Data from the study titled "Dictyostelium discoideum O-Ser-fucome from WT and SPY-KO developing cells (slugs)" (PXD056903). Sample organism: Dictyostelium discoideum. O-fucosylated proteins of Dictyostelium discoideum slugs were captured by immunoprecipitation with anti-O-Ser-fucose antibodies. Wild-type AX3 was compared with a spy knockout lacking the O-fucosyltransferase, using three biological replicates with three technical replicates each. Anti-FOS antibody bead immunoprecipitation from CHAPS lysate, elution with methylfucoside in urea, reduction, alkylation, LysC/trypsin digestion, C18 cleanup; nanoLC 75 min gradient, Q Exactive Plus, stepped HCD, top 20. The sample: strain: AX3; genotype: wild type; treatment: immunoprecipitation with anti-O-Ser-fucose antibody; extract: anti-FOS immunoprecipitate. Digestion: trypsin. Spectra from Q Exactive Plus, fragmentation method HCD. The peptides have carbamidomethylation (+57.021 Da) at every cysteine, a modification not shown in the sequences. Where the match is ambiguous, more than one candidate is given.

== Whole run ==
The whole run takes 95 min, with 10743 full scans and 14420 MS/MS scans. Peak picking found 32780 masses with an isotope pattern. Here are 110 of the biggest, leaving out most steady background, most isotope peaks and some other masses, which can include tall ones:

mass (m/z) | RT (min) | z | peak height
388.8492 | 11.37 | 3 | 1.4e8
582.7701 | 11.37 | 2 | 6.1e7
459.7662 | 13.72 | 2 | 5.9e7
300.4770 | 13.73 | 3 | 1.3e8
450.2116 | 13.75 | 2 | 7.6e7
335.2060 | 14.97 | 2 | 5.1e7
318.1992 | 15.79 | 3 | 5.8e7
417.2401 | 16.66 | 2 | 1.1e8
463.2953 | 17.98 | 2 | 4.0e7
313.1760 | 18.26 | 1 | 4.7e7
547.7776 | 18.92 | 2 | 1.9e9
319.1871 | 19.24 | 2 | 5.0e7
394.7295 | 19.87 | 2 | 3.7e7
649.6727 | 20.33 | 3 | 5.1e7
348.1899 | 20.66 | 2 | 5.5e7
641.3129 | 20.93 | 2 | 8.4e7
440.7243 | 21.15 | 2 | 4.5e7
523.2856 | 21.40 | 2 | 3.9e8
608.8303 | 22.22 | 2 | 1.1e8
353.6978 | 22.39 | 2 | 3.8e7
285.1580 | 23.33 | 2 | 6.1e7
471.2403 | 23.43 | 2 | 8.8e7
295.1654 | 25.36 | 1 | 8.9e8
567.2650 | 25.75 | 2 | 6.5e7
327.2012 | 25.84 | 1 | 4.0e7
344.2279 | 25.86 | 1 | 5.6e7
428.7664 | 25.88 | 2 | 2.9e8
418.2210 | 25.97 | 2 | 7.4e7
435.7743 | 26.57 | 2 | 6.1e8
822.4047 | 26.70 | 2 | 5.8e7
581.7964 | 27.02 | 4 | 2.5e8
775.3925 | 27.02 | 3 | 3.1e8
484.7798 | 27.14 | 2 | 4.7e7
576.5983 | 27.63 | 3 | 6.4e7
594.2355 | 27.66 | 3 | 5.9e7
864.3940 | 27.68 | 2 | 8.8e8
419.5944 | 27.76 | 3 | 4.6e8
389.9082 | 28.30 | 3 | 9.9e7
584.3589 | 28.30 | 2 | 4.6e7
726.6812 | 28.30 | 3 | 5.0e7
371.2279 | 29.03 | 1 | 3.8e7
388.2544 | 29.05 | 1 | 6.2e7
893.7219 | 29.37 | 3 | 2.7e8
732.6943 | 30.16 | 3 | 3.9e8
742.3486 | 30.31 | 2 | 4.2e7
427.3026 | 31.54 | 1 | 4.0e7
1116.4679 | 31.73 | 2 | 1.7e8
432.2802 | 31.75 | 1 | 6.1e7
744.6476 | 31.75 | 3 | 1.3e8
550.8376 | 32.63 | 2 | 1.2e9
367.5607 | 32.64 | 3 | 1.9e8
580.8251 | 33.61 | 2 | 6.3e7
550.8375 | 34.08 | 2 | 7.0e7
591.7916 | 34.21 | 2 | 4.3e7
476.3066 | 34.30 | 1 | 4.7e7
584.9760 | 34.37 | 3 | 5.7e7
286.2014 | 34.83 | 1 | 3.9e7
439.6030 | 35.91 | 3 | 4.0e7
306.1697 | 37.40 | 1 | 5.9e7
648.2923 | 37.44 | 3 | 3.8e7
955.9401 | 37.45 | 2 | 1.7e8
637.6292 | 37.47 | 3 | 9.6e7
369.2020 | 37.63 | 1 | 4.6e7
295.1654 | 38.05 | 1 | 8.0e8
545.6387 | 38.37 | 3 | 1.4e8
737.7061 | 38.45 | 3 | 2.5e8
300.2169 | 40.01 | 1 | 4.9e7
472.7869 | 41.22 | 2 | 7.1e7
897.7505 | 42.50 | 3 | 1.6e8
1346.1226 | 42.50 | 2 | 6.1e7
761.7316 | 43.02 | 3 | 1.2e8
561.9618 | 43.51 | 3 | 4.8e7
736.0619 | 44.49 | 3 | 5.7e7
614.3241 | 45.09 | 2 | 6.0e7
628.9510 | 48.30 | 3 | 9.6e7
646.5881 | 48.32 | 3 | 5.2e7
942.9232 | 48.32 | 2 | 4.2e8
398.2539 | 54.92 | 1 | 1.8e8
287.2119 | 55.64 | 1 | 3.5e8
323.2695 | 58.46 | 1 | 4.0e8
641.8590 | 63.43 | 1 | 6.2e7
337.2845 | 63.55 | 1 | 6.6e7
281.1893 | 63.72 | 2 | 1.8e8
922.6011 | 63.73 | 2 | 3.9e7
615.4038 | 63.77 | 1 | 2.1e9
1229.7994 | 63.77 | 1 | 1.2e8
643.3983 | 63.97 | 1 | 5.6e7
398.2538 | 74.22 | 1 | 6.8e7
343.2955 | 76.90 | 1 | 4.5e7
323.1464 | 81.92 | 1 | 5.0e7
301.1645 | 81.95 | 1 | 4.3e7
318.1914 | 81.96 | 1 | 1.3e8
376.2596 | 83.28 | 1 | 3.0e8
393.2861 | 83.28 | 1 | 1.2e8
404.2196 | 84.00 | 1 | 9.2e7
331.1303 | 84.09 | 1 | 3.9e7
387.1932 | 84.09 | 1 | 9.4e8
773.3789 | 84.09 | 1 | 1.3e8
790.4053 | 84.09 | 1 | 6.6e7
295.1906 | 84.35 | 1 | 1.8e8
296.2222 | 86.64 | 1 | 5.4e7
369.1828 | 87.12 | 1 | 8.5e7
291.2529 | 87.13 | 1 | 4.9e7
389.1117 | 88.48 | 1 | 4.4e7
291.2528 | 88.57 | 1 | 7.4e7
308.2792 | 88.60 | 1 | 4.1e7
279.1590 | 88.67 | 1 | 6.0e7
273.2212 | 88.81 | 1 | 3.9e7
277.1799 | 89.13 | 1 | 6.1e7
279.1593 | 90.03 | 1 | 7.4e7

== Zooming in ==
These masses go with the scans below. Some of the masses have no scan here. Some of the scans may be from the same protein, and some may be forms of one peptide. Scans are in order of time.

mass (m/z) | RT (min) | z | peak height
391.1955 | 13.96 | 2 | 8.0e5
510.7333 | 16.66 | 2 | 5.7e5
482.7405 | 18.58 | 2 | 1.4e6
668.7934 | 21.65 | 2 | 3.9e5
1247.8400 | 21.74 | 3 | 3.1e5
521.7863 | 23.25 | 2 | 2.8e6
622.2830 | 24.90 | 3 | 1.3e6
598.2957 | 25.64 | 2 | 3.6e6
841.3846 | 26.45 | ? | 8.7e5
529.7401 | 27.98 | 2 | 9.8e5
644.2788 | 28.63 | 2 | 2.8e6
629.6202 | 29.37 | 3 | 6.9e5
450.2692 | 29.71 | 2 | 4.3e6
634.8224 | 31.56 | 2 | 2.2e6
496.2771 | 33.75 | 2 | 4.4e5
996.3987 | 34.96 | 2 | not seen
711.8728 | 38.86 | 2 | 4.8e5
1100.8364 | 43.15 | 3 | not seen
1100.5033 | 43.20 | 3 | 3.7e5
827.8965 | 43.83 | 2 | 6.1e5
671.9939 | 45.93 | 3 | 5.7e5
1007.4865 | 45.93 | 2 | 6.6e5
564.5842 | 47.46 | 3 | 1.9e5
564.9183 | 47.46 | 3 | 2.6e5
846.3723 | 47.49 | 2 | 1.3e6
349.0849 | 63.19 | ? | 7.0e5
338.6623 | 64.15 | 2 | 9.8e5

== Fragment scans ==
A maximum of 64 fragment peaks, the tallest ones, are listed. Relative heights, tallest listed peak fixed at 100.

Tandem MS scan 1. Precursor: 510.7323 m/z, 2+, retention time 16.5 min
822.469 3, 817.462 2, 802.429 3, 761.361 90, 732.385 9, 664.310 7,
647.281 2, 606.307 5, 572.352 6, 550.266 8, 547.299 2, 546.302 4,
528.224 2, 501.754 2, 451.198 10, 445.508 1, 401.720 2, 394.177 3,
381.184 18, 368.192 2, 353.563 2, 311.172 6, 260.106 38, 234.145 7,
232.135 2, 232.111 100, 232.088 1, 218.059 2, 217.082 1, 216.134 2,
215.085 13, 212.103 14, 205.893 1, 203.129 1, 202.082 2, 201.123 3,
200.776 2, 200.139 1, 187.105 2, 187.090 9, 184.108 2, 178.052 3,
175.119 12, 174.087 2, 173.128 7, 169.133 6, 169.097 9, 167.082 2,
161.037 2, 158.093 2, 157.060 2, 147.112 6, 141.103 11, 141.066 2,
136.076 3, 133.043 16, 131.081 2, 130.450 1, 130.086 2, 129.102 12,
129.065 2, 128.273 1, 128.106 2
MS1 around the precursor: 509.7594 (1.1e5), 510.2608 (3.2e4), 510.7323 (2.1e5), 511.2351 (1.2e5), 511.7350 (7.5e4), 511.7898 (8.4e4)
Peak labels:
- y1+ +K, 147.112
- y2+ +S, 234.145
- y3+ +C, 394.177
- y4+ +G, 451.198
- y5+ +V, 550.266
- y6+ +N, 664.310
- y7+ +P, 761.361
- y7++, 381.184
- b2+ +CV, 260.106
- y1-H2O+, 129.102
- y1-NH3+, 130.086
- y2-H2O+, 216.134
- y6-NH3+, 647.281
- a1+, 133.043
- a2+, 232.111
- int. PN-CO, 184.108
- int. PN, 212.103
- int. GC, 218.059
- int. VPN, 311.172
- int. PNVG, 368.192
- int. PNVGC, 528.224
Assignment: CVPNVGCSK
ID confidence: high
Other possibilities: none in contention
Protein: Protein psiM (psiM, Q54P69)

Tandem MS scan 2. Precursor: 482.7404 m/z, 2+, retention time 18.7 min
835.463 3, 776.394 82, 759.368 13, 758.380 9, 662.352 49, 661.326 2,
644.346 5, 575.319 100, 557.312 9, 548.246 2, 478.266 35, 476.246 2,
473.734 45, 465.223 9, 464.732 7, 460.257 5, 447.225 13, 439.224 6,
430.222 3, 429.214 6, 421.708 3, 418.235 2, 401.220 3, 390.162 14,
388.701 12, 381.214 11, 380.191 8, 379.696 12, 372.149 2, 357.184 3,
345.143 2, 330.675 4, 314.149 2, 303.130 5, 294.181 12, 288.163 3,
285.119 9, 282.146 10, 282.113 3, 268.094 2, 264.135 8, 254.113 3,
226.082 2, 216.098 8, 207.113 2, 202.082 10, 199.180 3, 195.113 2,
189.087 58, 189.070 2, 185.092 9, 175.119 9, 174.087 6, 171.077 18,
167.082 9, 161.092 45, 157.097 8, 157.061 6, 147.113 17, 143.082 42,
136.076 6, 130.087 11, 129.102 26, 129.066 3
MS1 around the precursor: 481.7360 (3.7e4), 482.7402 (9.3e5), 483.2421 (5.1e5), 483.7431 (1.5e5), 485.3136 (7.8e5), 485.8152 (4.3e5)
Peak labels:
- y1+ +K, 147.113
- y2+ +F, 294.181
- y3+ +S, 381.214
- y4+ +P, 478.266
- y5+ +P, 575.319
- y5++, 288.163
- y6+ +S, 662.352
- y7+ +N, 776.394
- y7++, 388.701
- y8++ +T, 439.224
- b2+ +ST, 189.087
- b3+ +N, 303.130
- b4+ +S, 390.162
- y1-H2O+, 129.102
- y1-NH3+, 130.087
- y4-H2O+, 460.257
- y5-H2O+, 557.312
- y6-H2O+, 644.346
- y7-H2O+, 758.380
- y7-NH3+, 759.368
- y7-H2O++, 379.696
- y7-NH3++, 380.191
- y8-H2O++, 430.222
- b2-H2O+, 171.077
- b3-H2O+, 285.119
- b4-H2O+, 372.149
- a2+, 161.092
- precursor-H2O++, 473.734
- int. SP-CO, 157.097
- int. SP-H2O, 167.082
- int. NS-CO, 174.087
- int. SP, 185.092
- int. PP, 195.113
- int. NS, 202.082
- int. TN, 216.098
- int. SPP-H2O, 264.135
- int. SPP, 282.146
- int. PPSF, 429.214
Assignment: STNSPPSFK
ID confidence: high
Other possibilities: none in contention
Protein: Protein psiM (psiM, Q54P69)

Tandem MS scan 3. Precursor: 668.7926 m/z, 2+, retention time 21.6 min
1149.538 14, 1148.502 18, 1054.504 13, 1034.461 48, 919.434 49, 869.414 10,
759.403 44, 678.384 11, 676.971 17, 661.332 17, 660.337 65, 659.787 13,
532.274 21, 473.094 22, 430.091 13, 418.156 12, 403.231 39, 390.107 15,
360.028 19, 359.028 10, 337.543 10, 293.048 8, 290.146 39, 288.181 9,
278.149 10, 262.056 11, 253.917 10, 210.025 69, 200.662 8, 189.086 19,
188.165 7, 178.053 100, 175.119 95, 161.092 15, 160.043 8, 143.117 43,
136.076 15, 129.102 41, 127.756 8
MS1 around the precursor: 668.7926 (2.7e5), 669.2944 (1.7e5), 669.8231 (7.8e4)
Peak labels:
- y1+ +R, 175.119
- y2+ +D, 290.146
- y3+ +L, 403.231
- y4+ +E, 532.274
- y5+ +Q, 660.337
- y6+ +V, 759.403
- y7+ +C, 919.434
- y8+ +D, 1034.461
- y9+ +N, 1148.502
- b2+ +TS, 189.086
- b4+ +ND, 418.156
- a2+, 161.092
- precursor-H2O++, 659.787
- int. NDC, 390.107
Assignment: TSNDCVQELDR
ID confidence: high
Other possibilities: none in contention
Protein: Protein psiM (psiM, Q54P69)

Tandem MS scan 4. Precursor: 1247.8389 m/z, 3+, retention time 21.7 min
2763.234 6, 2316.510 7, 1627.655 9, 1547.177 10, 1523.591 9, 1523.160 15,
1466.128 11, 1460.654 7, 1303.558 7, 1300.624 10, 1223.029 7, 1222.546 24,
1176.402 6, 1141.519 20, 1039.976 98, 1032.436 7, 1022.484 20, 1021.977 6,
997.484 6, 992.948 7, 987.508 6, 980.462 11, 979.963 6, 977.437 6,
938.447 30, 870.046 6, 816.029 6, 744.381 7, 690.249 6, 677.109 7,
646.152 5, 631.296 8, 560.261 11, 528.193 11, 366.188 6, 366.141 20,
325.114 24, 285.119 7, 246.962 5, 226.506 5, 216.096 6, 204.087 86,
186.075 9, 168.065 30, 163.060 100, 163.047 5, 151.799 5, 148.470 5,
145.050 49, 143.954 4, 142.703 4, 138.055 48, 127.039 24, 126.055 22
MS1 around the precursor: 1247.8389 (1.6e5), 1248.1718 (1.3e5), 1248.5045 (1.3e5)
Peak labels:
- y4+, 560.261
- y5+ +A, 631.296
- y6+ +L, 744.381
- y8+ +KD, 987.508
- y11+ +PTD, 1300.624
- y12+ +C, 1460.654
- b2+ +NT, 216.096
- b3-H2O+, 285.119
- HexNAc fragment, 138.055
- HexNAc-2H2O, 168.065
- HexNAc-H2O, 186.075
- HexNAc, 204.087
- HexHexNAc, 366.141
- Hex2HexNAc, 528.193
- Y0++, 938.447
- Y1++, 1039.976
- Y2++, 1141.519
- Y3++, 1222.546
- Y4++, 1303.558
Assignment: N(+1864.63)TSICPTDKDLAPQCR picked at isotope +1
ID confidence: fairly high
Other possibilities: none in contention
Protein: Protein psiM (psiM, Q54P69)

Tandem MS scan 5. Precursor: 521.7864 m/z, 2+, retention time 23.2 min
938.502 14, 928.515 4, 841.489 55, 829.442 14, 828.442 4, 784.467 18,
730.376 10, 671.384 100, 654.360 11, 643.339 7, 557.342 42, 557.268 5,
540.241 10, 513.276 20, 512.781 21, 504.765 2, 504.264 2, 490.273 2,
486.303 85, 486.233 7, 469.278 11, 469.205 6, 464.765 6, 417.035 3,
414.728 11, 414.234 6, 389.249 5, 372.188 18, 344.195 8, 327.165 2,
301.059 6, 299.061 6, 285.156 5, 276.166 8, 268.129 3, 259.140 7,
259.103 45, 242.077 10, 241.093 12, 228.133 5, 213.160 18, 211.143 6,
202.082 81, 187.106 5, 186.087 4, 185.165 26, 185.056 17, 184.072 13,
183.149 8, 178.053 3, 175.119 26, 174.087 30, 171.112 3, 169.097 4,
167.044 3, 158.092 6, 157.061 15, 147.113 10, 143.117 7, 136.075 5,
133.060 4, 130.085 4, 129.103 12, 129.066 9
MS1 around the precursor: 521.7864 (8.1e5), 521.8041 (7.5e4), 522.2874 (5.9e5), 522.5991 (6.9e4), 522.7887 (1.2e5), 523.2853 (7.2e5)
Peak labels:
- y1+ +R, 175.119
- y2+ +T, 276.166
- y3+ +L, 389.249
- y4+ +P, 486.303
- y5+ +A, 557.342
- y6+ +N, 671.384
- y7+ +L, 784.467
- y8+ +G, 841.489
- y9+ +S, 928.515
- y9++, 464.765
- b2+ +NS, 202.082
- b3+ +G, 259.103
- b4+ +L, 372.188
- b5+ +N, 486.233
- b6+ +A, 557.268
- y1-NH3+, 158.092
- y2-NH3+, 259.140
- y4-NH3+, 469.278
- y6-NH3+, 654.360
- b2-H2O+, 184.072
- b2-NH3+, 185.056
- b3-H2O+, 241.093
- b3-NH3+, 242.077
- b5-NH3+, 469.205
- b6-NH3+, 540.241
- a2+, 174.087
- a4+, 344.195
- precursor-H2O++, 512.781
- precursor-NH3++, 513.276
- int. GL-CO, 143.117
- int. AP, 169.097
- int. GL, 171.112
- int. PL-CO, 183.149
- int. NA, 186.087
- int. PL, 211.143
- int. LN, 228.133
- int. GLN, 285.156
Assignment: NSGLNAPLTR
ID confidence: high
Other possibilities: none in contention
Protein: Protein psiM (psiM, Q54P69)

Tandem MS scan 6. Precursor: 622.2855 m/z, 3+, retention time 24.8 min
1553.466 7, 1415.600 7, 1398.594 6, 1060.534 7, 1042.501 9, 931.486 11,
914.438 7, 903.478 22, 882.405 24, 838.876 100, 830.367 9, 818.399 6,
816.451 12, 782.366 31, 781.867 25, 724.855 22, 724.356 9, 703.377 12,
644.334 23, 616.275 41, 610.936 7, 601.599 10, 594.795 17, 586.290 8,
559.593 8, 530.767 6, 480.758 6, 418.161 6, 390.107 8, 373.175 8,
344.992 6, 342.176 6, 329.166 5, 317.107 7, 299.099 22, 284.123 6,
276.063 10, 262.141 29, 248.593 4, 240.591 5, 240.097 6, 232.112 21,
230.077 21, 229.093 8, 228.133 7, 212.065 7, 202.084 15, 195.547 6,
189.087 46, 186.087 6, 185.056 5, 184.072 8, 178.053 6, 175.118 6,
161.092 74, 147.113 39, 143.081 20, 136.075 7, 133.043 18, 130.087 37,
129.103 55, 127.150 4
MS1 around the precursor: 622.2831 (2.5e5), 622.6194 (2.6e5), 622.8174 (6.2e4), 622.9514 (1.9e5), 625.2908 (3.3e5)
Compared with scan 3, the neutral mass is about 528.26 Da heavier. Recurring here: that scan's b2+ and b4+. Shifted by that mass: scan 3's y1+ to 703.377 (y6+ here), y2+ to 818.399 (y7+ here), y3+ to 931.486 (y8+ here), y4+ to 1060.534 (y9+ here).
Peak labels:
- y1+ +K, 147.113
- y2+ +D, 262.141
- y6+, 703.377
- y7+ +D, 818.399
- y8+ +L, 931.486
- y9+ +E, 1060.534
- y9++, 530.767
- y10++ +Q, 594.795
- y11++ +V, 644.334
- y12++ +C, 724.356
- y13++ +D, 781.867
- y14++ +N, 838.876
- y14+++, 559.593
- y15++ +S, 882.405
- b2+ +TS, 189.087
- b4+ +ND, 418.161
- y1-H2O+, 129.103
- y1-NH3+, 130.087
- y3-H2O+, 373.175
- y9-H2O+, 1042.501
- y10-NH3++, 586.290
- y14-NH3++, 830.367
- a2+, 161.092
- precursor-H2O+++, 616.275
- int. SN-H2O, 184.072
- int. SN, 202.084
- int. VQ, 228.133
- int. ND, 230.077
- int. DC, 276.063
- int. SND-H2O, 299.099
- int. SND, 317.107
- int. NDC, 390.107
- C(cam) immonium, 133.043
- y13++ isotope, 782.366
Assignment: TSNDCVQELDRGVEDK
ID confidence: high
Other possibilities: none in contention
Protein: Protein psiM (psiM, Q54P69)

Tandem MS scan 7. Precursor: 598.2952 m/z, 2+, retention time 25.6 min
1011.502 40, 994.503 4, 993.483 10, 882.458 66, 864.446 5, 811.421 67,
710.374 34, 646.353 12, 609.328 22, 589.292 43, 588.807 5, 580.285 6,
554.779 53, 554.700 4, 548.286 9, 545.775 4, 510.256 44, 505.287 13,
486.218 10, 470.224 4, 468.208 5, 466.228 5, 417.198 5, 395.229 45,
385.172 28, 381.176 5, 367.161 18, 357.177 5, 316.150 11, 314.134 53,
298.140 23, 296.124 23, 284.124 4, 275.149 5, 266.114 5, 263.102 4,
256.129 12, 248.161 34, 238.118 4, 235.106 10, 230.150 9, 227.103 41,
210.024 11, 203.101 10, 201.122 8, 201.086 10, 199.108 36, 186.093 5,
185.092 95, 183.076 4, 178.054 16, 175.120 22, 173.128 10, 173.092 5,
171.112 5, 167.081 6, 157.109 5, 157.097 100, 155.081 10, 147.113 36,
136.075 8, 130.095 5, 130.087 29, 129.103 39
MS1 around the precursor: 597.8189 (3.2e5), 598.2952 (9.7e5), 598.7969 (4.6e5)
Peak labels:
- y1+ +K, 147.113
- y2+ +T, 248.161
- y3+ +F, 395.229
- y4+ +D, 510.256
- y5+ +V, 609.328
- y6+ +T, 710.374
- y7+ +T, 811.421
- y8+ +A, 882.458
- y9+ +E, 1011.502
- y10++ +P, 554.779
- b2+ +SP, 185.092
- b3+ +E, 314.134
- b4+ +A, 385.172
- b5+ +T, 486.218
- y1-H2O+, 129.103
- y1-NH3+, 130.087
- y2-H2O+, 230.150
- y8-H2O+, 864.446
- y9-H2O+, 993.483
- y10-H2O++, 545.775
- b2-H2O+, 167.081
- b3-H2O+, 296.124
- b4-H2O+, 367.161
- b5-H2O+, 468.208
- a2+, 157.097
- a4+, 357.177
- precursor-H2O++, 589.292
- int. AT-H2O, 155.081
- int. AT, 173.092
- int. TV-CO, 173.128
- int. EA-H2O, 183.076
- int. PE-CO, 199.108
- int. EA, 201.086
- int. TV, 201.122
- int. TT, 203.101
- int. PE, 227.103
- int. DF-CO, 235.106
- int. DF, 263.102
- int. PEA, 298.140
- int. TVD, 316.150
- int. TTVD, 417.198
- b2+ isotope, 186.093
Assignment: SPEATTVDFTK
ID confidence: high
Other possibilities: none in contention
Protein: Protein psiM (psiM, Q54P69)

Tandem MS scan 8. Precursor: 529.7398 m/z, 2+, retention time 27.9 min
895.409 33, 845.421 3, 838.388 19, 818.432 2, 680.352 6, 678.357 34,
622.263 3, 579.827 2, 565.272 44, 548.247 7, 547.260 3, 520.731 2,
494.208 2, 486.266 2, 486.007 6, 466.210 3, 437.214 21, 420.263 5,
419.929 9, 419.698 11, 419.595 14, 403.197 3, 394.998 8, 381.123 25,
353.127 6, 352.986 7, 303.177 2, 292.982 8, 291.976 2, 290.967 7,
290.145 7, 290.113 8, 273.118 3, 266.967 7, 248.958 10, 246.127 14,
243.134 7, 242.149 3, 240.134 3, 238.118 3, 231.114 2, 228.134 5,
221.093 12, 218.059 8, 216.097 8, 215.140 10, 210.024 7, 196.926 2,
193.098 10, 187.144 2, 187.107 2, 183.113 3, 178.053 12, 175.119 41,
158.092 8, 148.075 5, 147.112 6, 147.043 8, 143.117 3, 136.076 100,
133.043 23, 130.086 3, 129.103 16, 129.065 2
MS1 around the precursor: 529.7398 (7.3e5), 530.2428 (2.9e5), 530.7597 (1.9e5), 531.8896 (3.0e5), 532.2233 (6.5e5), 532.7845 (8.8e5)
Peak labels:
- y1+ +R, 175.119
- y2+ +D, 290.145
- y3+ +F, 437.214
- y4+ +Q, 565.272
- y5+ +I, 678.357
- y6+ +C, 838.388
- y6++, 419.698
- y7+ +G, 895.409
- b2+ +YG, 221.093
- b3+ +C, 381.123
- b4+ +I, 494.208
- b5+ +Q, 622.263
- y1-NH3+, 158.092
- y2-NH3+, 273.118
- y4-H2O+, 547.260
- y4-NH3+, 548.247
- a2+, 193.098
- a3+, 353.127
- a4+, 466.210
- precursor-H2O++, 520.731
- int. GC, 218.059
- int. IQ, 242.149
- C(cam) immonium, 133.043
- Y immonium, 136.076
Assignment: YGCIQFDR
ID confidence: high
Other possibilities: none in contention
Protein: Protein psiM (psiM, Q54P69)

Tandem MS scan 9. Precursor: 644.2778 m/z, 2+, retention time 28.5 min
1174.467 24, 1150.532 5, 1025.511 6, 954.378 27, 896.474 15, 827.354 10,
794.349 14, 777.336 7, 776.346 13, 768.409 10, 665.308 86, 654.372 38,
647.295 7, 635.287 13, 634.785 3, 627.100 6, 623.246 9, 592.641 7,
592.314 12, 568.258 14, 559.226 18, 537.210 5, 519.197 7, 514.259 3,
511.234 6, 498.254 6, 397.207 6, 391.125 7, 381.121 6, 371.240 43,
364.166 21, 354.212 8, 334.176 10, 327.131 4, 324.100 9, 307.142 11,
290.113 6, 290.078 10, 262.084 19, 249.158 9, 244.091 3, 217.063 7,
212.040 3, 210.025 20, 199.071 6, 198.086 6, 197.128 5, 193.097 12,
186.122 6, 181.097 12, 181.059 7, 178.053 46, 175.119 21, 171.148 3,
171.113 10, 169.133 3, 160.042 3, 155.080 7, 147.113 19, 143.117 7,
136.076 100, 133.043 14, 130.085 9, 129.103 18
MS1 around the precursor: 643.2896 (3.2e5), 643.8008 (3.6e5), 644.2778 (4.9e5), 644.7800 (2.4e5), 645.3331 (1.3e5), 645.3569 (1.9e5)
Peak labels:
- y1+ +K, 147.113
- y2+ +C, 307.142
- y3+ +G, 364.166
- y4+ +F, 511.234
- y5+ +G, 568.258
- y6+ +P, 665.308
- y7+ +E, 794.349
- y8+ +C, 954.378
- y9++ +Y, 559.226
- y10+ +G, 1174.467
- b2+ +IG, 171.113
- b3+ +Y, 334.176
- b5+ +CE, 623.246
- y1-H2O+, 129.103
- y1-NH3+, 130.085
- y2-NH3+, 290.113
- y7-H2O+, 776.346
- a2+, 143.117
- int. PG, 155.080
- int. CE, 290.078
- int. YC, 324.100
- int. GYC, 381.121
- C(cam) immonium, 133.043
- Y immonium, 136.076
Assignment: IGYCEPGFGCK
ID confidence: high
Other possibilities: none in contention
Protein: Protein psiM (psiM, Q54P69)
Apparently also in the isolation window: M(+15.99)NEQNPWPVR, charge 2, m/z 643.80; its peaks: y1+ 175.119, b2+ 262.084, y3+ 371.240, b3+ 391.125, y5+ 654.372, y7+ 896.474, y8+ 1025.511

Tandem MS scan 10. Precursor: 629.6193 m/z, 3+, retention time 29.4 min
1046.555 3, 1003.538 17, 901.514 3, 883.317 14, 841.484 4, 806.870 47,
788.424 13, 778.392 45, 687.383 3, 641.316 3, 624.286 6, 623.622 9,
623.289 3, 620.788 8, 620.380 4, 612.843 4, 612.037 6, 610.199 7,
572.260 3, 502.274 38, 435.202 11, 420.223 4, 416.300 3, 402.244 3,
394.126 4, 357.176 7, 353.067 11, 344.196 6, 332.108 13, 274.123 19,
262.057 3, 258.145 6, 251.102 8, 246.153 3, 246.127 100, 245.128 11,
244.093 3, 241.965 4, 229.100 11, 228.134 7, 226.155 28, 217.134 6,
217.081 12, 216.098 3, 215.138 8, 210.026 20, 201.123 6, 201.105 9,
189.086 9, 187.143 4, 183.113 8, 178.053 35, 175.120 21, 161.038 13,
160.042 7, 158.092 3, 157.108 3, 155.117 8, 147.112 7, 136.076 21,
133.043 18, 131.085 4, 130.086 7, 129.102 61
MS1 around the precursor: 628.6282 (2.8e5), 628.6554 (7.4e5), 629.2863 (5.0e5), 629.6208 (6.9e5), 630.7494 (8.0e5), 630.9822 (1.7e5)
Peak labels:
- y1+ +K, 147.112
- y3+ +CQ, 435.202
- y6+ +PFV, 778.392
- y8+ +PK, 1003.538
- y8++, 502.274
- y10++ +YD, 641.316
- y13++ +SED, 806.870
- b2+ +CI, 274.123
- b7+, 883.317
- y1-H2O+, 129.102
- y1-NH3+, 130.086
- y2-NH3+, 258.145
- a1+, 133.043
- a2+, 246.127
- precursor-H2O+++, 623.289
- int. IS-H2O, 183.113
- int. SE-CO, 189.086
- int. IS, 201.123
- int. SE, 217.081
- int. PF-CO, 217.134
- int. PK, 226.155
- int. PF, 245.128
- int. SED, 332.108
- int. PFV, 344.196
- int. DYD, 394.126
- Y immonium, 136.076
- precursor-H2O+++ isotope, 623.622
Assignment: CISEDYDPKPFVCQK picked at isotope +1
ID confidence: fairly high
Other possibilities: none in contention
Protein: Protein psiM (psiM, Q54P69)

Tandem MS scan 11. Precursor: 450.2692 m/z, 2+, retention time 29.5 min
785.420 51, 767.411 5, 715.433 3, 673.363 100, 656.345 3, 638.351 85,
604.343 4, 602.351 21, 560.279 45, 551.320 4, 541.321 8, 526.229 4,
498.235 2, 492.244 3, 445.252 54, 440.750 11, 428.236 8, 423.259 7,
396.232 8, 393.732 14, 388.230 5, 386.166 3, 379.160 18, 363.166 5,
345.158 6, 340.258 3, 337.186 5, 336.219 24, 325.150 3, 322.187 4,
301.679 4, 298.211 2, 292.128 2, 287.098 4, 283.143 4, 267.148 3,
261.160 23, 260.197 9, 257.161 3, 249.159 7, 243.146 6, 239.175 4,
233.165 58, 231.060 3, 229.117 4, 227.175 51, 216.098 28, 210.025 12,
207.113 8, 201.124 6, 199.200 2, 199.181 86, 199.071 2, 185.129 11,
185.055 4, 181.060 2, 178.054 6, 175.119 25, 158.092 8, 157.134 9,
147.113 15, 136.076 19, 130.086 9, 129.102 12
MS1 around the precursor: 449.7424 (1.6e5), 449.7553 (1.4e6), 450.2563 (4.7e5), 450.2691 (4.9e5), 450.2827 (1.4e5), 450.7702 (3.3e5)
Peak labels:
- y1+ +R, 175.119
- y4+ +GGV, 388.230
- y5+ +G, 445.252
- y6+ +D, 560.279
- y7+ +L, 673.363
- y7++, 337.186
- b2+ +LL, 227.175
- b3+ +L, 340.258
- y1-NH3+, 158.092
- y2-NH3+, 257.161
- b6-H2O+, 551.320
- a2+, 199.181
- int. LD-CO, 201.124
- int. LD, 229.117
- int. DGGG, 287.098
Assignment: LLLDGGGVR
ID confidence: high
Other possibilities: none in contention
Protein: Protein psiM (psiM, Q54P69)

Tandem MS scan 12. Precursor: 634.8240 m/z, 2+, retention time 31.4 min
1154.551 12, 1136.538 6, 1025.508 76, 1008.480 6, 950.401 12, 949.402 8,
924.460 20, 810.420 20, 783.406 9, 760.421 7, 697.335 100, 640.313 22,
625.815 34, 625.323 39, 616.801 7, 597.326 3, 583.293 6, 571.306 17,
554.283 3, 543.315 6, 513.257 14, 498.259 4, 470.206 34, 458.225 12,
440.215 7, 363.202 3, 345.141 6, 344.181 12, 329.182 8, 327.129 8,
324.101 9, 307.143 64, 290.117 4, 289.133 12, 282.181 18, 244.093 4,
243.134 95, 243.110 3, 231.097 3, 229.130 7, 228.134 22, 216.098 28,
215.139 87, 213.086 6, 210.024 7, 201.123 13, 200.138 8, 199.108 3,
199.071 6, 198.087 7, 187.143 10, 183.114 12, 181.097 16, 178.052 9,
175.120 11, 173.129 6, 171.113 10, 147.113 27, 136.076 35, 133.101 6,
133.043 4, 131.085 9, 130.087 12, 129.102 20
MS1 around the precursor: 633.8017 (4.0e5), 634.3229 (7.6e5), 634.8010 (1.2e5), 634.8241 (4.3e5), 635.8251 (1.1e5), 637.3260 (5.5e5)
Peak labels:
- y1+ +K, 147.113
- y2+ +C, 307.143
- y3+ +Y, 470.206
- y4+ +L, 583.293
- y5+ +G, 640.313
- y6+ +G, 697.335
- y7+ +L, 810.420
- y8+ +N, 924.460
- y9+ +T, 1025.508
- y9++, 513.257
- y10+ +E, 1154.551
- b2+ +IE, 243.134
- b3+ +T, 344.181
- b4+ +N, 458.225
- b5+ +L, 571.306
- y1-H2O+, 129.102
- y1-NH3+, 130.087
- y2-H2O+, 289.133
- y2-NH3+, 290.117
- y9-NH3+, 1008.480
- y10-H2O+, 1136.538
- b4-H2O+, 440.215
- b5-NH3+, 554.283
- a2+, 215.139
- a5+, 543.315
- int. LG, 171.113
- int. TN-H2O, 198.087
- int. NL-CO, 200.138
- int. ET-H2O, 213.086
- int. TN, 216.098
- int. NL, 228.134
- int. ET, 231.097
- int. YC, 324.101
- int. ETN-H2O, 327.129
- int. TNL, 329.182
- int. ETN, 345.141
- C(cam) immonium, 133.043
- Y immonium, 136.076
Assignment: IETNLGGLYCK picked at isotope +1
ID confidence: high
Other possibilities: none in contention
Protein: Protein psiM (psiM, Q54P69)

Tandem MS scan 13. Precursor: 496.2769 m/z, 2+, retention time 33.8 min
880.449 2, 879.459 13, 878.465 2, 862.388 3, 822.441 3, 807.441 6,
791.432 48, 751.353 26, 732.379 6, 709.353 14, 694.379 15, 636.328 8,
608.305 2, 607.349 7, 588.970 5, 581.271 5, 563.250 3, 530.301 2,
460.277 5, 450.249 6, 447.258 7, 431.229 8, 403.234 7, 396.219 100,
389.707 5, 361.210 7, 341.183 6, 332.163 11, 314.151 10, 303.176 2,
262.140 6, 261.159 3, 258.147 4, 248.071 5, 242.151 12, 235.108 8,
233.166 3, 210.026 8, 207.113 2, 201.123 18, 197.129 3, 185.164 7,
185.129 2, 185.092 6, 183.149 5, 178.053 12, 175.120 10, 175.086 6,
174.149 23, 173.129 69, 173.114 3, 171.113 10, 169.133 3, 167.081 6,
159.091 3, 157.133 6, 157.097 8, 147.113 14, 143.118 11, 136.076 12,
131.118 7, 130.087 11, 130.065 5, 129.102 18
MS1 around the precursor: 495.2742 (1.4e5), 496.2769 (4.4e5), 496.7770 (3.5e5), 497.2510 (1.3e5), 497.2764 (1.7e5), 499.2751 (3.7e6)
Peak labels:
- y1+ +K, 147.113
- y2+ +D, 262.140
- y3+ +V, 361.210
- y4+ +V, 460.277
- y5+ +F, 607.349
- y6+ +S, 694.379
- y7+ +P, 791.432
- y7++, 396.219
- b2+ +SL, 201.123
- y1-H2O+, 129.102
- y1-NH3+, 130.087
- a2+, 173.129
- int. PS-CO, 157.097
- int. PS-H2O, 167.081
- int. PS, 185.092
- int. SF-CO, 207.113
- int. SF, 235.108
- int. PSF-H2O, 314.151
- int. PSF, 332.163
- int. PSFV, 431.229
- int. PSFVV, 530.301
Assignment: SLPSFVVDK
ID confidence: high
Other possibilities: none in contention
Protein: Uncharacterized protein (DDB_G0275049, Q869Y3)
Apparently also in the isolation window: LGITDFAQK, charge 2, m/z 496.77; its peaks: b2+ 171.113, y5+ 608.305, y6+ 709.353, y7+ 822.441, y8+ 879.459

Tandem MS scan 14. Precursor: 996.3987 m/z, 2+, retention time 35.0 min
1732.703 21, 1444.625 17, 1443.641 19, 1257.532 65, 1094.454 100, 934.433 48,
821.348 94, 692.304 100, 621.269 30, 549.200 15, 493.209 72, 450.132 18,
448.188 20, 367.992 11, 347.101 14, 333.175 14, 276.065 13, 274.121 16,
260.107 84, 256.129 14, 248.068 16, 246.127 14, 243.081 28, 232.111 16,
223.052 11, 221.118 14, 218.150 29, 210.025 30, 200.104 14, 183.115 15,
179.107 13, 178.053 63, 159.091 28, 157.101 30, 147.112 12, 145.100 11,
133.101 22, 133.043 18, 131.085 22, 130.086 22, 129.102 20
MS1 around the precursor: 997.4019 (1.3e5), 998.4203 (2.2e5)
Peak labels:
- y1+ +K, 147.112
- y2+ +A, 218.150
- y3+ +D, 333.175
- y4+ +C, 493.209
- y5+ +Q, 621.269
- y6+ +A, 692.304
- y7+ +E, 821.348
- y8+ +I, 934.433
- y9+ +C, 1094.454
- y10+ +Y, 1257.532
- y14+, 1732.703
- b2+ +VC, 260.107
- b5+ +SSD, 549.200
- y1-H2O+, 129.102
- y1-NH3+, 130.086
- a2+, 232.111
- int. AQ, 200.104
- int. CI-CO, 246.127
- int. CS, 248.068
- int. CI, 274.121
- int. CD, 276.065
- int. CDA, 347.101
- int. CSSD, 450.132
- C(cam) immonium, 133.043
- W immonium, 159.091
Assignment: VCSSDWYCIEAQCDAK
ID confidence: high
Other possibilities: none in contention
Protein: Protein psiM (psiM, Q54P69)

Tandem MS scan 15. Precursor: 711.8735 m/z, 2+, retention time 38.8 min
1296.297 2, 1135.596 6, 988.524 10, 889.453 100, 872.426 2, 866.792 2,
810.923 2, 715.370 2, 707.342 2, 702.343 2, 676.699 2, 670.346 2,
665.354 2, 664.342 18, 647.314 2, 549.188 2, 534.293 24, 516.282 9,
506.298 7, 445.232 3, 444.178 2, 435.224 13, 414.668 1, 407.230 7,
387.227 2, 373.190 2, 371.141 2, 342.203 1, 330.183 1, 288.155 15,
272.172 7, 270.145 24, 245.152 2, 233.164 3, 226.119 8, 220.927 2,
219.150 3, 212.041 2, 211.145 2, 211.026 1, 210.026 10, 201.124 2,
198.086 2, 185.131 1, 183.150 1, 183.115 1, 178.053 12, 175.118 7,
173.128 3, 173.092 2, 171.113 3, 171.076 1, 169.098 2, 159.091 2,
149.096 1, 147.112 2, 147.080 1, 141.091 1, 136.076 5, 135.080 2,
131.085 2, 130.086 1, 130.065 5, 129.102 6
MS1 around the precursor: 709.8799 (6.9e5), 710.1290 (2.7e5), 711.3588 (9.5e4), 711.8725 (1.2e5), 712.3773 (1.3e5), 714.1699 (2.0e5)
Peak labels:
- y1+ +R, 175.118
- y6+, 664.342
- y8+ +PQ, 889.453
- y8++, 445.232
- y9+ +V, 988.524
- y10+ +F, 1135.596
- b3+ +SSL, 288.155
- b4+ +F, 435.224
- b5+ +V, 534.293
- y6-NH3+, 647.314
- y8-NH3+, 872.426
- b3-H2O+, 270.145
- b5-H2O+, 516.282
- a4+, 407.230
- a5+, 506.298
- int. SL-CO, 173.128
- int. SL-H2O, 183.115
- int. SL, 201.124
- int. PQ, 226.119
Assignment: SSLFVPQPSSFAR
ID confidence: fairly high
Other possibilities: none in contention
Protein: Uncharacterized protein (DDB_G0275049, Q869Y3)

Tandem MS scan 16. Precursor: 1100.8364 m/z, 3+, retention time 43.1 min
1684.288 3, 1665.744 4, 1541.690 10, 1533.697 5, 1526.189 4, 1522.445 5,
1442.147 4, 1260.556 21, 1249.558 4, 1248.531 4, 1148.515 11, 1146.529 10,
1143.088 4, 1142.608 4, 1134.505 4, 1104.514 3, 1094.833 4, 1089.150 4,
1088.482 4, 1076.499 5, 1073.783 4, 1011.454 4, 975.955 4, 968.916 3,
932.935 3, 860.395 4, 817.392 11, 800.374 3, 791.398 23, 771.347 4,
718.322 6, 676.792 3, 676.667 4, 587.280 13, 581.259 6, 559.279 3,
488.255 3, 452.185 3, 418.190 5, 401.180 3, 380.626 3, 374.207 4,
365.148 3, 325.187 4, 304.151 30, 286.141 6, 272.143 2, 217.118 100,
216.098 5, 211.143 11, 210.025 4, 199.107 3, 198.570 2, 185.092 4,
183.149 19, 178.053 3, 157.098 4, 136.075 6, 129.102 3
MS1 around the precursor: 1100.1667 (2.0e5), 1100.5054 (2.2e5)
Peak labels:
- y2+ +PT, 217.118
- y3+ +S, 304.151
- y4+ +N, 418.190
- y5+ +Y, 581.259
- y7+ +PL, 791.398
- y11+, 1148.515
- y16+, 1665.744
- b6+, 587.280
- b7+ +M, 718.322
- b9+ +AA, 860.395
- b12+ +SQA, 1146.529
- b13+ +N, 1260.556
- y2-H2O+, 199.107
- y3-H2O+, 286.141
- b8-H2O+, 771.347
- int. SP-CO, 157.098
- int. PL-CO, 183.149
- int. SP, 185.092
- int. PL, 211.143
- int. SQ, 216.098
- int. NPL, 325.187
- int. YNS, 365.148
- int. PLY, 374.207
- int. SQAN, 401.180
- int. NPLY, 488.255
- Y immonium, 136.075
Assignment: TSQGNVMAASQANPLYTQSSNGGENPLYNSPT picked at isotope +2
ID confidence: fairly high
Other possibilities: none in contention
Protein: Protein psiM (psiM, Q54P69)

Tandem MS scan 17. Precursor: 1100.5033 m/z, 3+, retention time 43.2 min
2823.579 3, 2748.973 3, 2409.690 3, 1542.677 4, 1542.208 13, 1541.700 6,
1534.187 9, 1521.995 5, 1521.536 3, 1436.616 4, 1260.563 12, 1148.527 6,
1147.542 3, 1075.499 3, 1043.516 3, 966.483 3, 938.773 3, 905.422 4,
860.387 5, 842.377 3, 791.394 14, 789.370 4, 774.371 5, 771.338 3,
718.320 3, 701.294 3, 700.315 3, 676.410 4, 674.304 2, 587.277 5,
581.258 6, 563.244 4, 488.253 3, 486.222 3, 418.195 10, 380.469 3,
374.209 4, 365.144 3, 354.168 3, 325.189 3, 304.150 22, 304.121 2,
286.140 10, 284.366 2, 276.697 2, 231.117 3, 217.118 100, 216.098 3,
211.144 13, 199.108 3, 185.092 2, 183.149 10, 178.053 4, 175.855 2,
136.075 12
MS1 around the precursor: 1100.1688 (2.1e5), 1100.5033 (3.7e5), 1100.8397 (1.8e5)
Peak labels:
- y2+ +PT, 217.118
- y3+ +S, 304.150
- y4+ +N, 418.195
- y5+ +Y, 581.258
- y7+ +PL, 791.394
- y8+ +N, 905.422
- y11+ +GGE, 1148.527
- y14+ +SSN, 1436.616
- b6+, 587.277
- b7+ +M, 718.320
- b8+ +A, 789.370
- b9+ +A, 860.387
- b11+ +SQ, 1075.499
- b13+ +AN, 1260.563
- y2-H2O+, 199.108
- y3-H2O+, 286.140
- y5-H2O+, 563.244
- y7-NH3+, 774.371
- b7-H2O+, 700.315
- b7-NH3+, 701.294
- b8-H2O+, 771.338
- b9-H2O+, 842.377
- int. PL-CO, 183.149
- int. SP, 185.092
- int. PL, 211.144
- int. SQ, 216.098
- int. VM, 231.117
- int. NPL, 325.189
- int. YNS, 365.144
- int. PLY, 374.209
- int. NPLY, 488.253
- Y immonium, 136.075
Assignment: TSQGNVMAASQANPLYTQSSNGGENPLYNSPT picked at isotope +1
ID confidence: fairly high
Other possibilities: none in contention
Protein: Protein psiM (psiM, Q54P69)

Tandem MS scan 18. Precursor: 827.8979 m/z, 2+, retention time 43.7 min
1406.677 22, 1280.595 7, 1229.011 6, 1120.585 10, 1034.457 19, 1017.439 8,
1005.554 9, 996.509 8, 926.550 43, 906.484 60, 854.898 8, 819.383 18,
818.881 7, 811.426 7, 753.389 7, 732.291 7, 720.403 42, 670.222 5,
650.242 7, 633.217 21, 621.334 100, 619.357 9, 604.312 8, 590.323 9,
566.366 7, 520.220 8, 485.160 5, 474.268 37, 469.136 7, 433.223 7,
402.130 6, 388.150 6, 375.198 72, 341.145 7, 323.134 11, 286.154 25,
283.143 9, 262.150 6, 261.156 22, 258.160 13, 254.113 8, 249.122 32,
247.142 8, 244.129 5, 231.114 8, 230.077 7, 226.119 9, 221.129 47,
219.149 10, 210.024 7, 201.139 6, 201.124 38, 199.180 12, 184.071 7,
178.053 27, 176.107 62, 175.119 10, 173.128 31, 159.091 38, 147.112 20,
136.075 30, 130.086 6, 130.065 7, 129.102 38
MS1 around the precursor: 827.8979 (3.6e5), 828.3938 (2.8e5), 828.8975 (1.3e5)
Peak labels:
- y1+ +K, 147.112
- y2+ +N, 261.156
- y3+ +N, 375.198
- y4+ +V, 474.268
- y5+ +F, 621.334
- y6+ +V, 720.403
- y7+ +W, 906.484
- y8+ +V, 1005.554
- y9+ +D, 1120.585
- y12+ +GND, 1406.677
- b2+ +FT, 249.122
- b6+, 650.242
- b9+ +VWV, 1034.457
- b11+ +FV, 1280.595
- y1-H2O+, 129.102
- y1-NH3+, 130.086
- y2-NH3+, 244.129
- y5-NH3+, 604.312
- b2-H2O+, 231.114
- b6-NH3+, 633.217
- b7-NH3+, 732.291
- b9-NH3+, 1017.439
- a2+, 221.129
- precursor-NH3++, 819.383
- int. VF-CO, 219.149
- int. ND, 230.077
- int. VF, 247.142
- int. VW-CO, 258.160
- int. VW, 286.154
- int. TGND, 388.150
- int. WVF, 433.223
- W immonium, 159.091
Assignment: FTGNDDVWVFVNNK
ID confidence: high
Other possibilities: none in contention
Protein: Protein psiM (psiM, Q54P69)

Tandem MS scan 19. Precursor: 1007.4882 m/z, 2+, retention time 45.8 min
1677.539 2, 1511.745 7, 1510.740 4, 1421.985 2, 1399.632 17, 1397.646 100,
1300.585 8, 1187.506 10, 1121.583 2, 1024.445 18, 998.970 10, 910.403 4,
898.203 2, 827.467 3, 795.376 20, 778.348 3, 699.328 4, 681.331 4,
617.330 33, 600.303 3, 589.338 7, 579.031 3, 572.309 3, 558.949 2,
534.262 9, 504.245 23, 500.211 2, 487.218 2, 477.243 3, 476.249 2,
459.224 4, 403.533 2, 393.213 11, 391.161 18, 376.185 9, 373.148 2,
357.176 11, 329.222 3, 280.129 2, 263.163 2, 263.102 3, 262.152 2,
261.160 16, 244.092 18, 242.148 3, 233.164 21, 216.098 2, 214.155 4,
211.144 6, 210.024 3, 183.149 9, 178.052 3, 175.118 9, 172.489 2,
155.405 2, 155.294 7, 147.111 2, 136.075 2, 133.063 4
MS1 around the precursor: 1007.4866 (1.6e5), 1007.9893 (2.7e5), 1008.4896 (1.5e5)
Peak labels:
- y1+ +R, 175.118
- y2+ +S, 262.152
- y4+ +SQ, 477.243
- y5+ +G, 534.262
- y6+ +F, 681.331
- y7+ +N, 795.376
- y8+ +D, 910.403
- y9+ +N, 1024.445
- y10+ +Y, 1187.506
- y11+ +L, 1300.585
- y12+ +P, 1397.646
- y12++, 699.328
- y13+ +L, 1510.740
- b2+ +IF, 261.160
- b3+ +D, 376.185
- b4+ +Q, 504.245
- b5+ +L, 617.330
- b7+ +PL, 827.467
- y7-NH3+, 778.348
- b4-NH3+, 487.218
- b5-NH3+, 600.303
- a2+, 233.164
- a4+, 476.249
- a5+, 589.338
- precursor-NH3++, 998.970
- int. LP-CO, 183.149
- int. LP, 211.144
- int. QL-CO, 214.155
- int. SQ, 216.098
- int. QL, 242.148
- int. DQ, 244.092
- int. FD, 263.102
- int. DQL, 357.176
- int. FDQ, 391.161
- Y immonium, 136.075
Assignment: IFDQLPLYNDNFGSQSR
ID confidence: high
Other possibilities: none in contention
Protein: Protein psiM (psiM, Q54P69)

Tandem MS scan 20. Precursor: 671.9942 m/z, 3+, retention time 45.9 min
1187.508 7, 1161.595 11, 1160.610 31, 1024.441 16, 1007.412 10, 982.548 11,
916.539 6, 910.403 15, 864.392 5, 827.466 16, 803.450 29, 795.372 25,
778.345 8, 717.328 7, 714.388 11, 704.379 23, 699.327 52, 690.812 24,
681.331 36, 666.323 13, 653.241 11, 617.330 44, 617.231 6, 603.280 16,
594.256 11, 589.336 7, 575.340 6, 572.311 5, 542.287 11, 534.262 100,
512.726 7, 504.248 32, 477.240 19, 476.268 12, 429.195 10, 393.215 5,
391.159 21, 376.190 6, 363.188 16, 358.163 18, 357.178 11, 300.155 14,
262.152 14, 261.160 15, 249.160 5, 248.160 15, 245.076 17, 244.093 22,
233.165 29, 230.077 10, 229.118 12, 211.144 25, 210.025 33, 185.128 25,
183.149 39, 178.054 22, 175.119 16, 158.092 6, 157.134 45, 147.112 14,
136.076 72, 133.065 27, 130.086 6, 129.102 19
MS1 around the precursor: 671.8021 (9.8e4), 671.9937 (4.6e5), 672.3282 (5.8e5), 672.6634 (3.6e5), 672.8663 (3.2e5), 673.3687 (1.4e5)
Same neutral mass as scan 19, at another charge and at about the same time. Recurring here: scan 19's y4+, y5+, y6+, y7+, y8+, y9+, y10+ and y12++.
Peak labels:
- y1+ +R, 175.119
- y2+ +S, 262.152
- y4+ +SQ, 477.240
- y5+ +G, 534.262
- y6+ +F, 681.331
- y7+ +N, 795.372
- y8+ +D, 910.403
- y9+ +N, 1024.441
- y9++, 512.726
- y10+ +Y, 1187.508
- y10++, 594.256
- y12++ +PL, 699.327
- b2+ +IF, 261.160
- b3+ +D, 376.190
- b4+ +Q, 504.248
- b5+ +L, 617.330
- b6+ +P, 714.388
- b7+ +L, 827.466
- y1-NH3+, 158.092
- y7-NH3+, 778.345
- y9-NH3+, 1007.412
- y12-NH3++, 690.812
- a2+, 233.165
- a5+, 589.336
- precursor-NH3+++, 666.323
- int. LP-CO, 183.149
- int. LP, 211.144
- int. ND, 230.077
- int. DQ, 244.093
- int. DQL, 357.178
- int. FDQ, 391.159
- int. PLYND, 603.280
- Y immonium, 136.076
Assignment: IFDQLPLYNDNFGSQSR
ID confidence: high
Other possibilities: none in contention
Protein: Protein psiM (psiM, Q54P69)

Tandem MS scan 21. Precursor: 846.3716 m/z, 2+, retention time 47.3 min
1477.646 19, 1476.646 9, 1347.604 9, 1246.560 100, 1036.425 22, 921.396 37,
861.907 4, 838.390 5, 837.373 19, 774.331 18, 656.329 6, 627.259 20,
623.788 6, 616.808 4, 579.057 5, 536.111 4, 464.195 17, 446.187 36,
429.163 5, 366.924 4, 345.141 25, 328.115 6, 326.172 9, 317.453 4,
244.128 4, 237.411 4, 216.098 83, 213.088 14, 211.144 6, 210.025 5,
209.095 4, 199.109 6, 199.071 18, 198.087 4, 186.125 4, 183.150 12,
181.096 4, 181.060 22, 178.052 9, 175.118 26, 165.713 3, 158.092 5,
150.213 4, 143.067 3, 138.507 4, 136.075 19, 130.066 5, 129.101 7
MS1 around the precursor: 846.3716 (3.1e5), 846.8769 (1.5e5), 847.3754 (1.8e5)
Peak labels:
- y1+ +R, 175.118
- y3+ +CE, 464.195
- y4+ +Y, 627.259
- y5+ +F, 774.331
- y6+ +F, 921.396
- y7+ +D, 1036.425
- y9+ +PL, 1246.560
- y9++, 623.788
- y10+ +T, 1347.604
- y11+ +E, 1476.646
- b2+ +SQ, 216.098
- b3+ +E, 345.141
- b4+ +T, 446.187
- b6+ +PL, 656.329
- y1-NH3+, 158.092
- b2-H2O+, 198.087
- b2-NH3+, 199.071
- b3-NH3+, 328.115
- b4-NH3+, 429.163
- precursor-H2O++, 837.373
- int. PL-CO, 183.150
- int. TP, 199.109
- int. PL, 211.144
- int. PLD, 326.172
- Y immonium, 136.075
Assignment: SQETPLDFFYCER
ID confidence: high
Other possibilities: none in contention
Protein: Protein psiM (psiM, Q54P69)

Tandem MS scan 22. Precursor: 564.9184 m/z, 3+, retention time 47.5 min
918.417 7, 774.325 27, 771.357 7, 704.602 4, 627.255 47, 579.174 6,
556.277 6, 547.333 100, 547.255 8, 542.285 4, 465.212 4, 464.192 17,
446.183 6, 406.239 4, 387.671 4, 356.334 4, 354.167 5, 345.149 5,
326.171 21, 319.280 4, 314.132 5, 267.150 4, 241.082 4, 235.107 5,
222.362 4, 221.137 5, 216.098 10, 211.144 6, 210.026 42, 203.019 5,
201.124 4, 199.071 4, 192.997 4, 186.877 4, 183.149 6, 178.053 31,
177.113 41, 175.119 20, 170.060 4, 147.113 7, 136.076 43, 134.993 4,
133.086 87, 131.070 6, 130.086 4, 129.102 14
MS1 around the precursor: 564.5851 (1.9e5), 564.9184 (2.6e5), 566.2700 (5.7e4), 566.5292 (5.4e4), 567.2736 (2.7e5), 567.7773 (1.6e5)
Peak labels:
- y1+ +R, 175.119
- y3+ +CE, 464.192
- y4+ +Y, 627.255
- y4++, 314.132
- y5+ +F, 774.325
- y5++, 387.671
- b2+ +SQ, 216.098
- b4+ +ET, 446.183
- b7+ +PLD, 771.357
- b8+ +F, 918.417
- b2-NH3+, 199.071
- int. PLD, 326.171
- Y immonium, 136.076
Assignment: SQETPLDFFYCER picked at isotope +1
ID confidence: high
Other possibilities: none in contention
Protein: Protein psiM (psiM, Q54P69)

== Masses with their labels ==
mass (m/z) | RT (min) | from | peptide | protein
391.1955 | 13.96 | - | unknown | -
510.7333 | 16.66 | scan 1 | CVPNVGCSK | psiM
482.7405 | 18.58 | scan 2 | STNSPPSFK | psiM
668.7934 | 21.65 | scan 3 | TSNDCVQELDR | psiM
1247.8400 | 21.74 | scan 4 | N(+1864.63)TSICPTDKDLAPQCR picked at isotope +1 | psiM
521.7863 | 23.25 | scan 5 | NSGLNAPLTR | psiM
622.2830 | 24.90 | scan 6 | TSNDCVQELDRGVEDK | psiM
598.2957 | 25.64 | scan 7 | SPEATTVDFTK | psiM
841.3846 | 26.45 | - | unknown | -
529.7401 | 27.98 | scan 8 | YGCIQFDR | psiM
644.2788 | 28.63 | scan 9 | IGYCEPGFGCK | psiM
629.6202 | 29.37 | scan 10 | CISEDYDPKPFVCQK picked at isotope +1 | psiM
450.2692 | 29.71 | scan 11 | LLLDGGGVR | psiM
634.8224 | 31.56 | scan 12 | IETNLGGLYCK picked at isotope +1 | psiM
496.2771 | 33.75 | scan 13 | SLPSFVVDK | Uncharacterized protein (Q869Y3)
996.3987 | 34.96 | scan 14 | VCSSDWYCIEAQCDAK | psiM
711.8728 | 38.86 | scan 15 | SSLFVPQPSSFAR | Uncharacterized protein (Q869Y3)
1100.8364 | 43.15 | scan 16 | TSQGNVMAASQANPLYTQSSNGGENPLYNSPT picked at isotope +2 | psiM
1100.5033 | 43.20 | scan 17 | TSQGNVMAASQANPLYTQSSNGGENPLYNSPT picked at isotope +1 | psiM
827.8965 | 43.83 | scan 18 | FTGNDDVWVFVNNK | psiM
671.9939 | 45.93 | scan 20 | IFDQLPLYNDNFGSQSR | psiM
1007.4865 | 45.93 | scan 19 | IFDQLPLYNDNFGSQSR | psiM
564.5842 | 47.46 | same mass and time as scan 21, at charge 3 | SQETPLDFFYCER | psiM
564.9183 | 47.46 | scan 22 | SQETPLDFFYCER picked at isotope +1 | psiM
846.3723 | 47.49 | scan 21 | SQETPLDFFYCER | psiM
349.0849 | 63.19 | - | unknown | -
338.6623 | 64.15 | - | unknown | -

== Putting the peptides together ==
- Scans 1, 2, 3, 4, 5, 6, 7, 8, 9, 10, 11, 12, 14, 16, 17, 18, 19, 20, 21 and 22: 17 peptides of Protein psiM (psiM, Q54P69). These scans cover residues 36-52, 100-109, 178-211, 217-249, 336-351, 386-401, 407-415, 587-597, 602-625, 652-666 and 702-733 of its 733 residues.
- Scans 13 and 15: 2 peptides of Uncharacterized protein (DDB_G0275049, Q869Y3). These scans cover residues 240-252 and 279-287 of its 307 residues.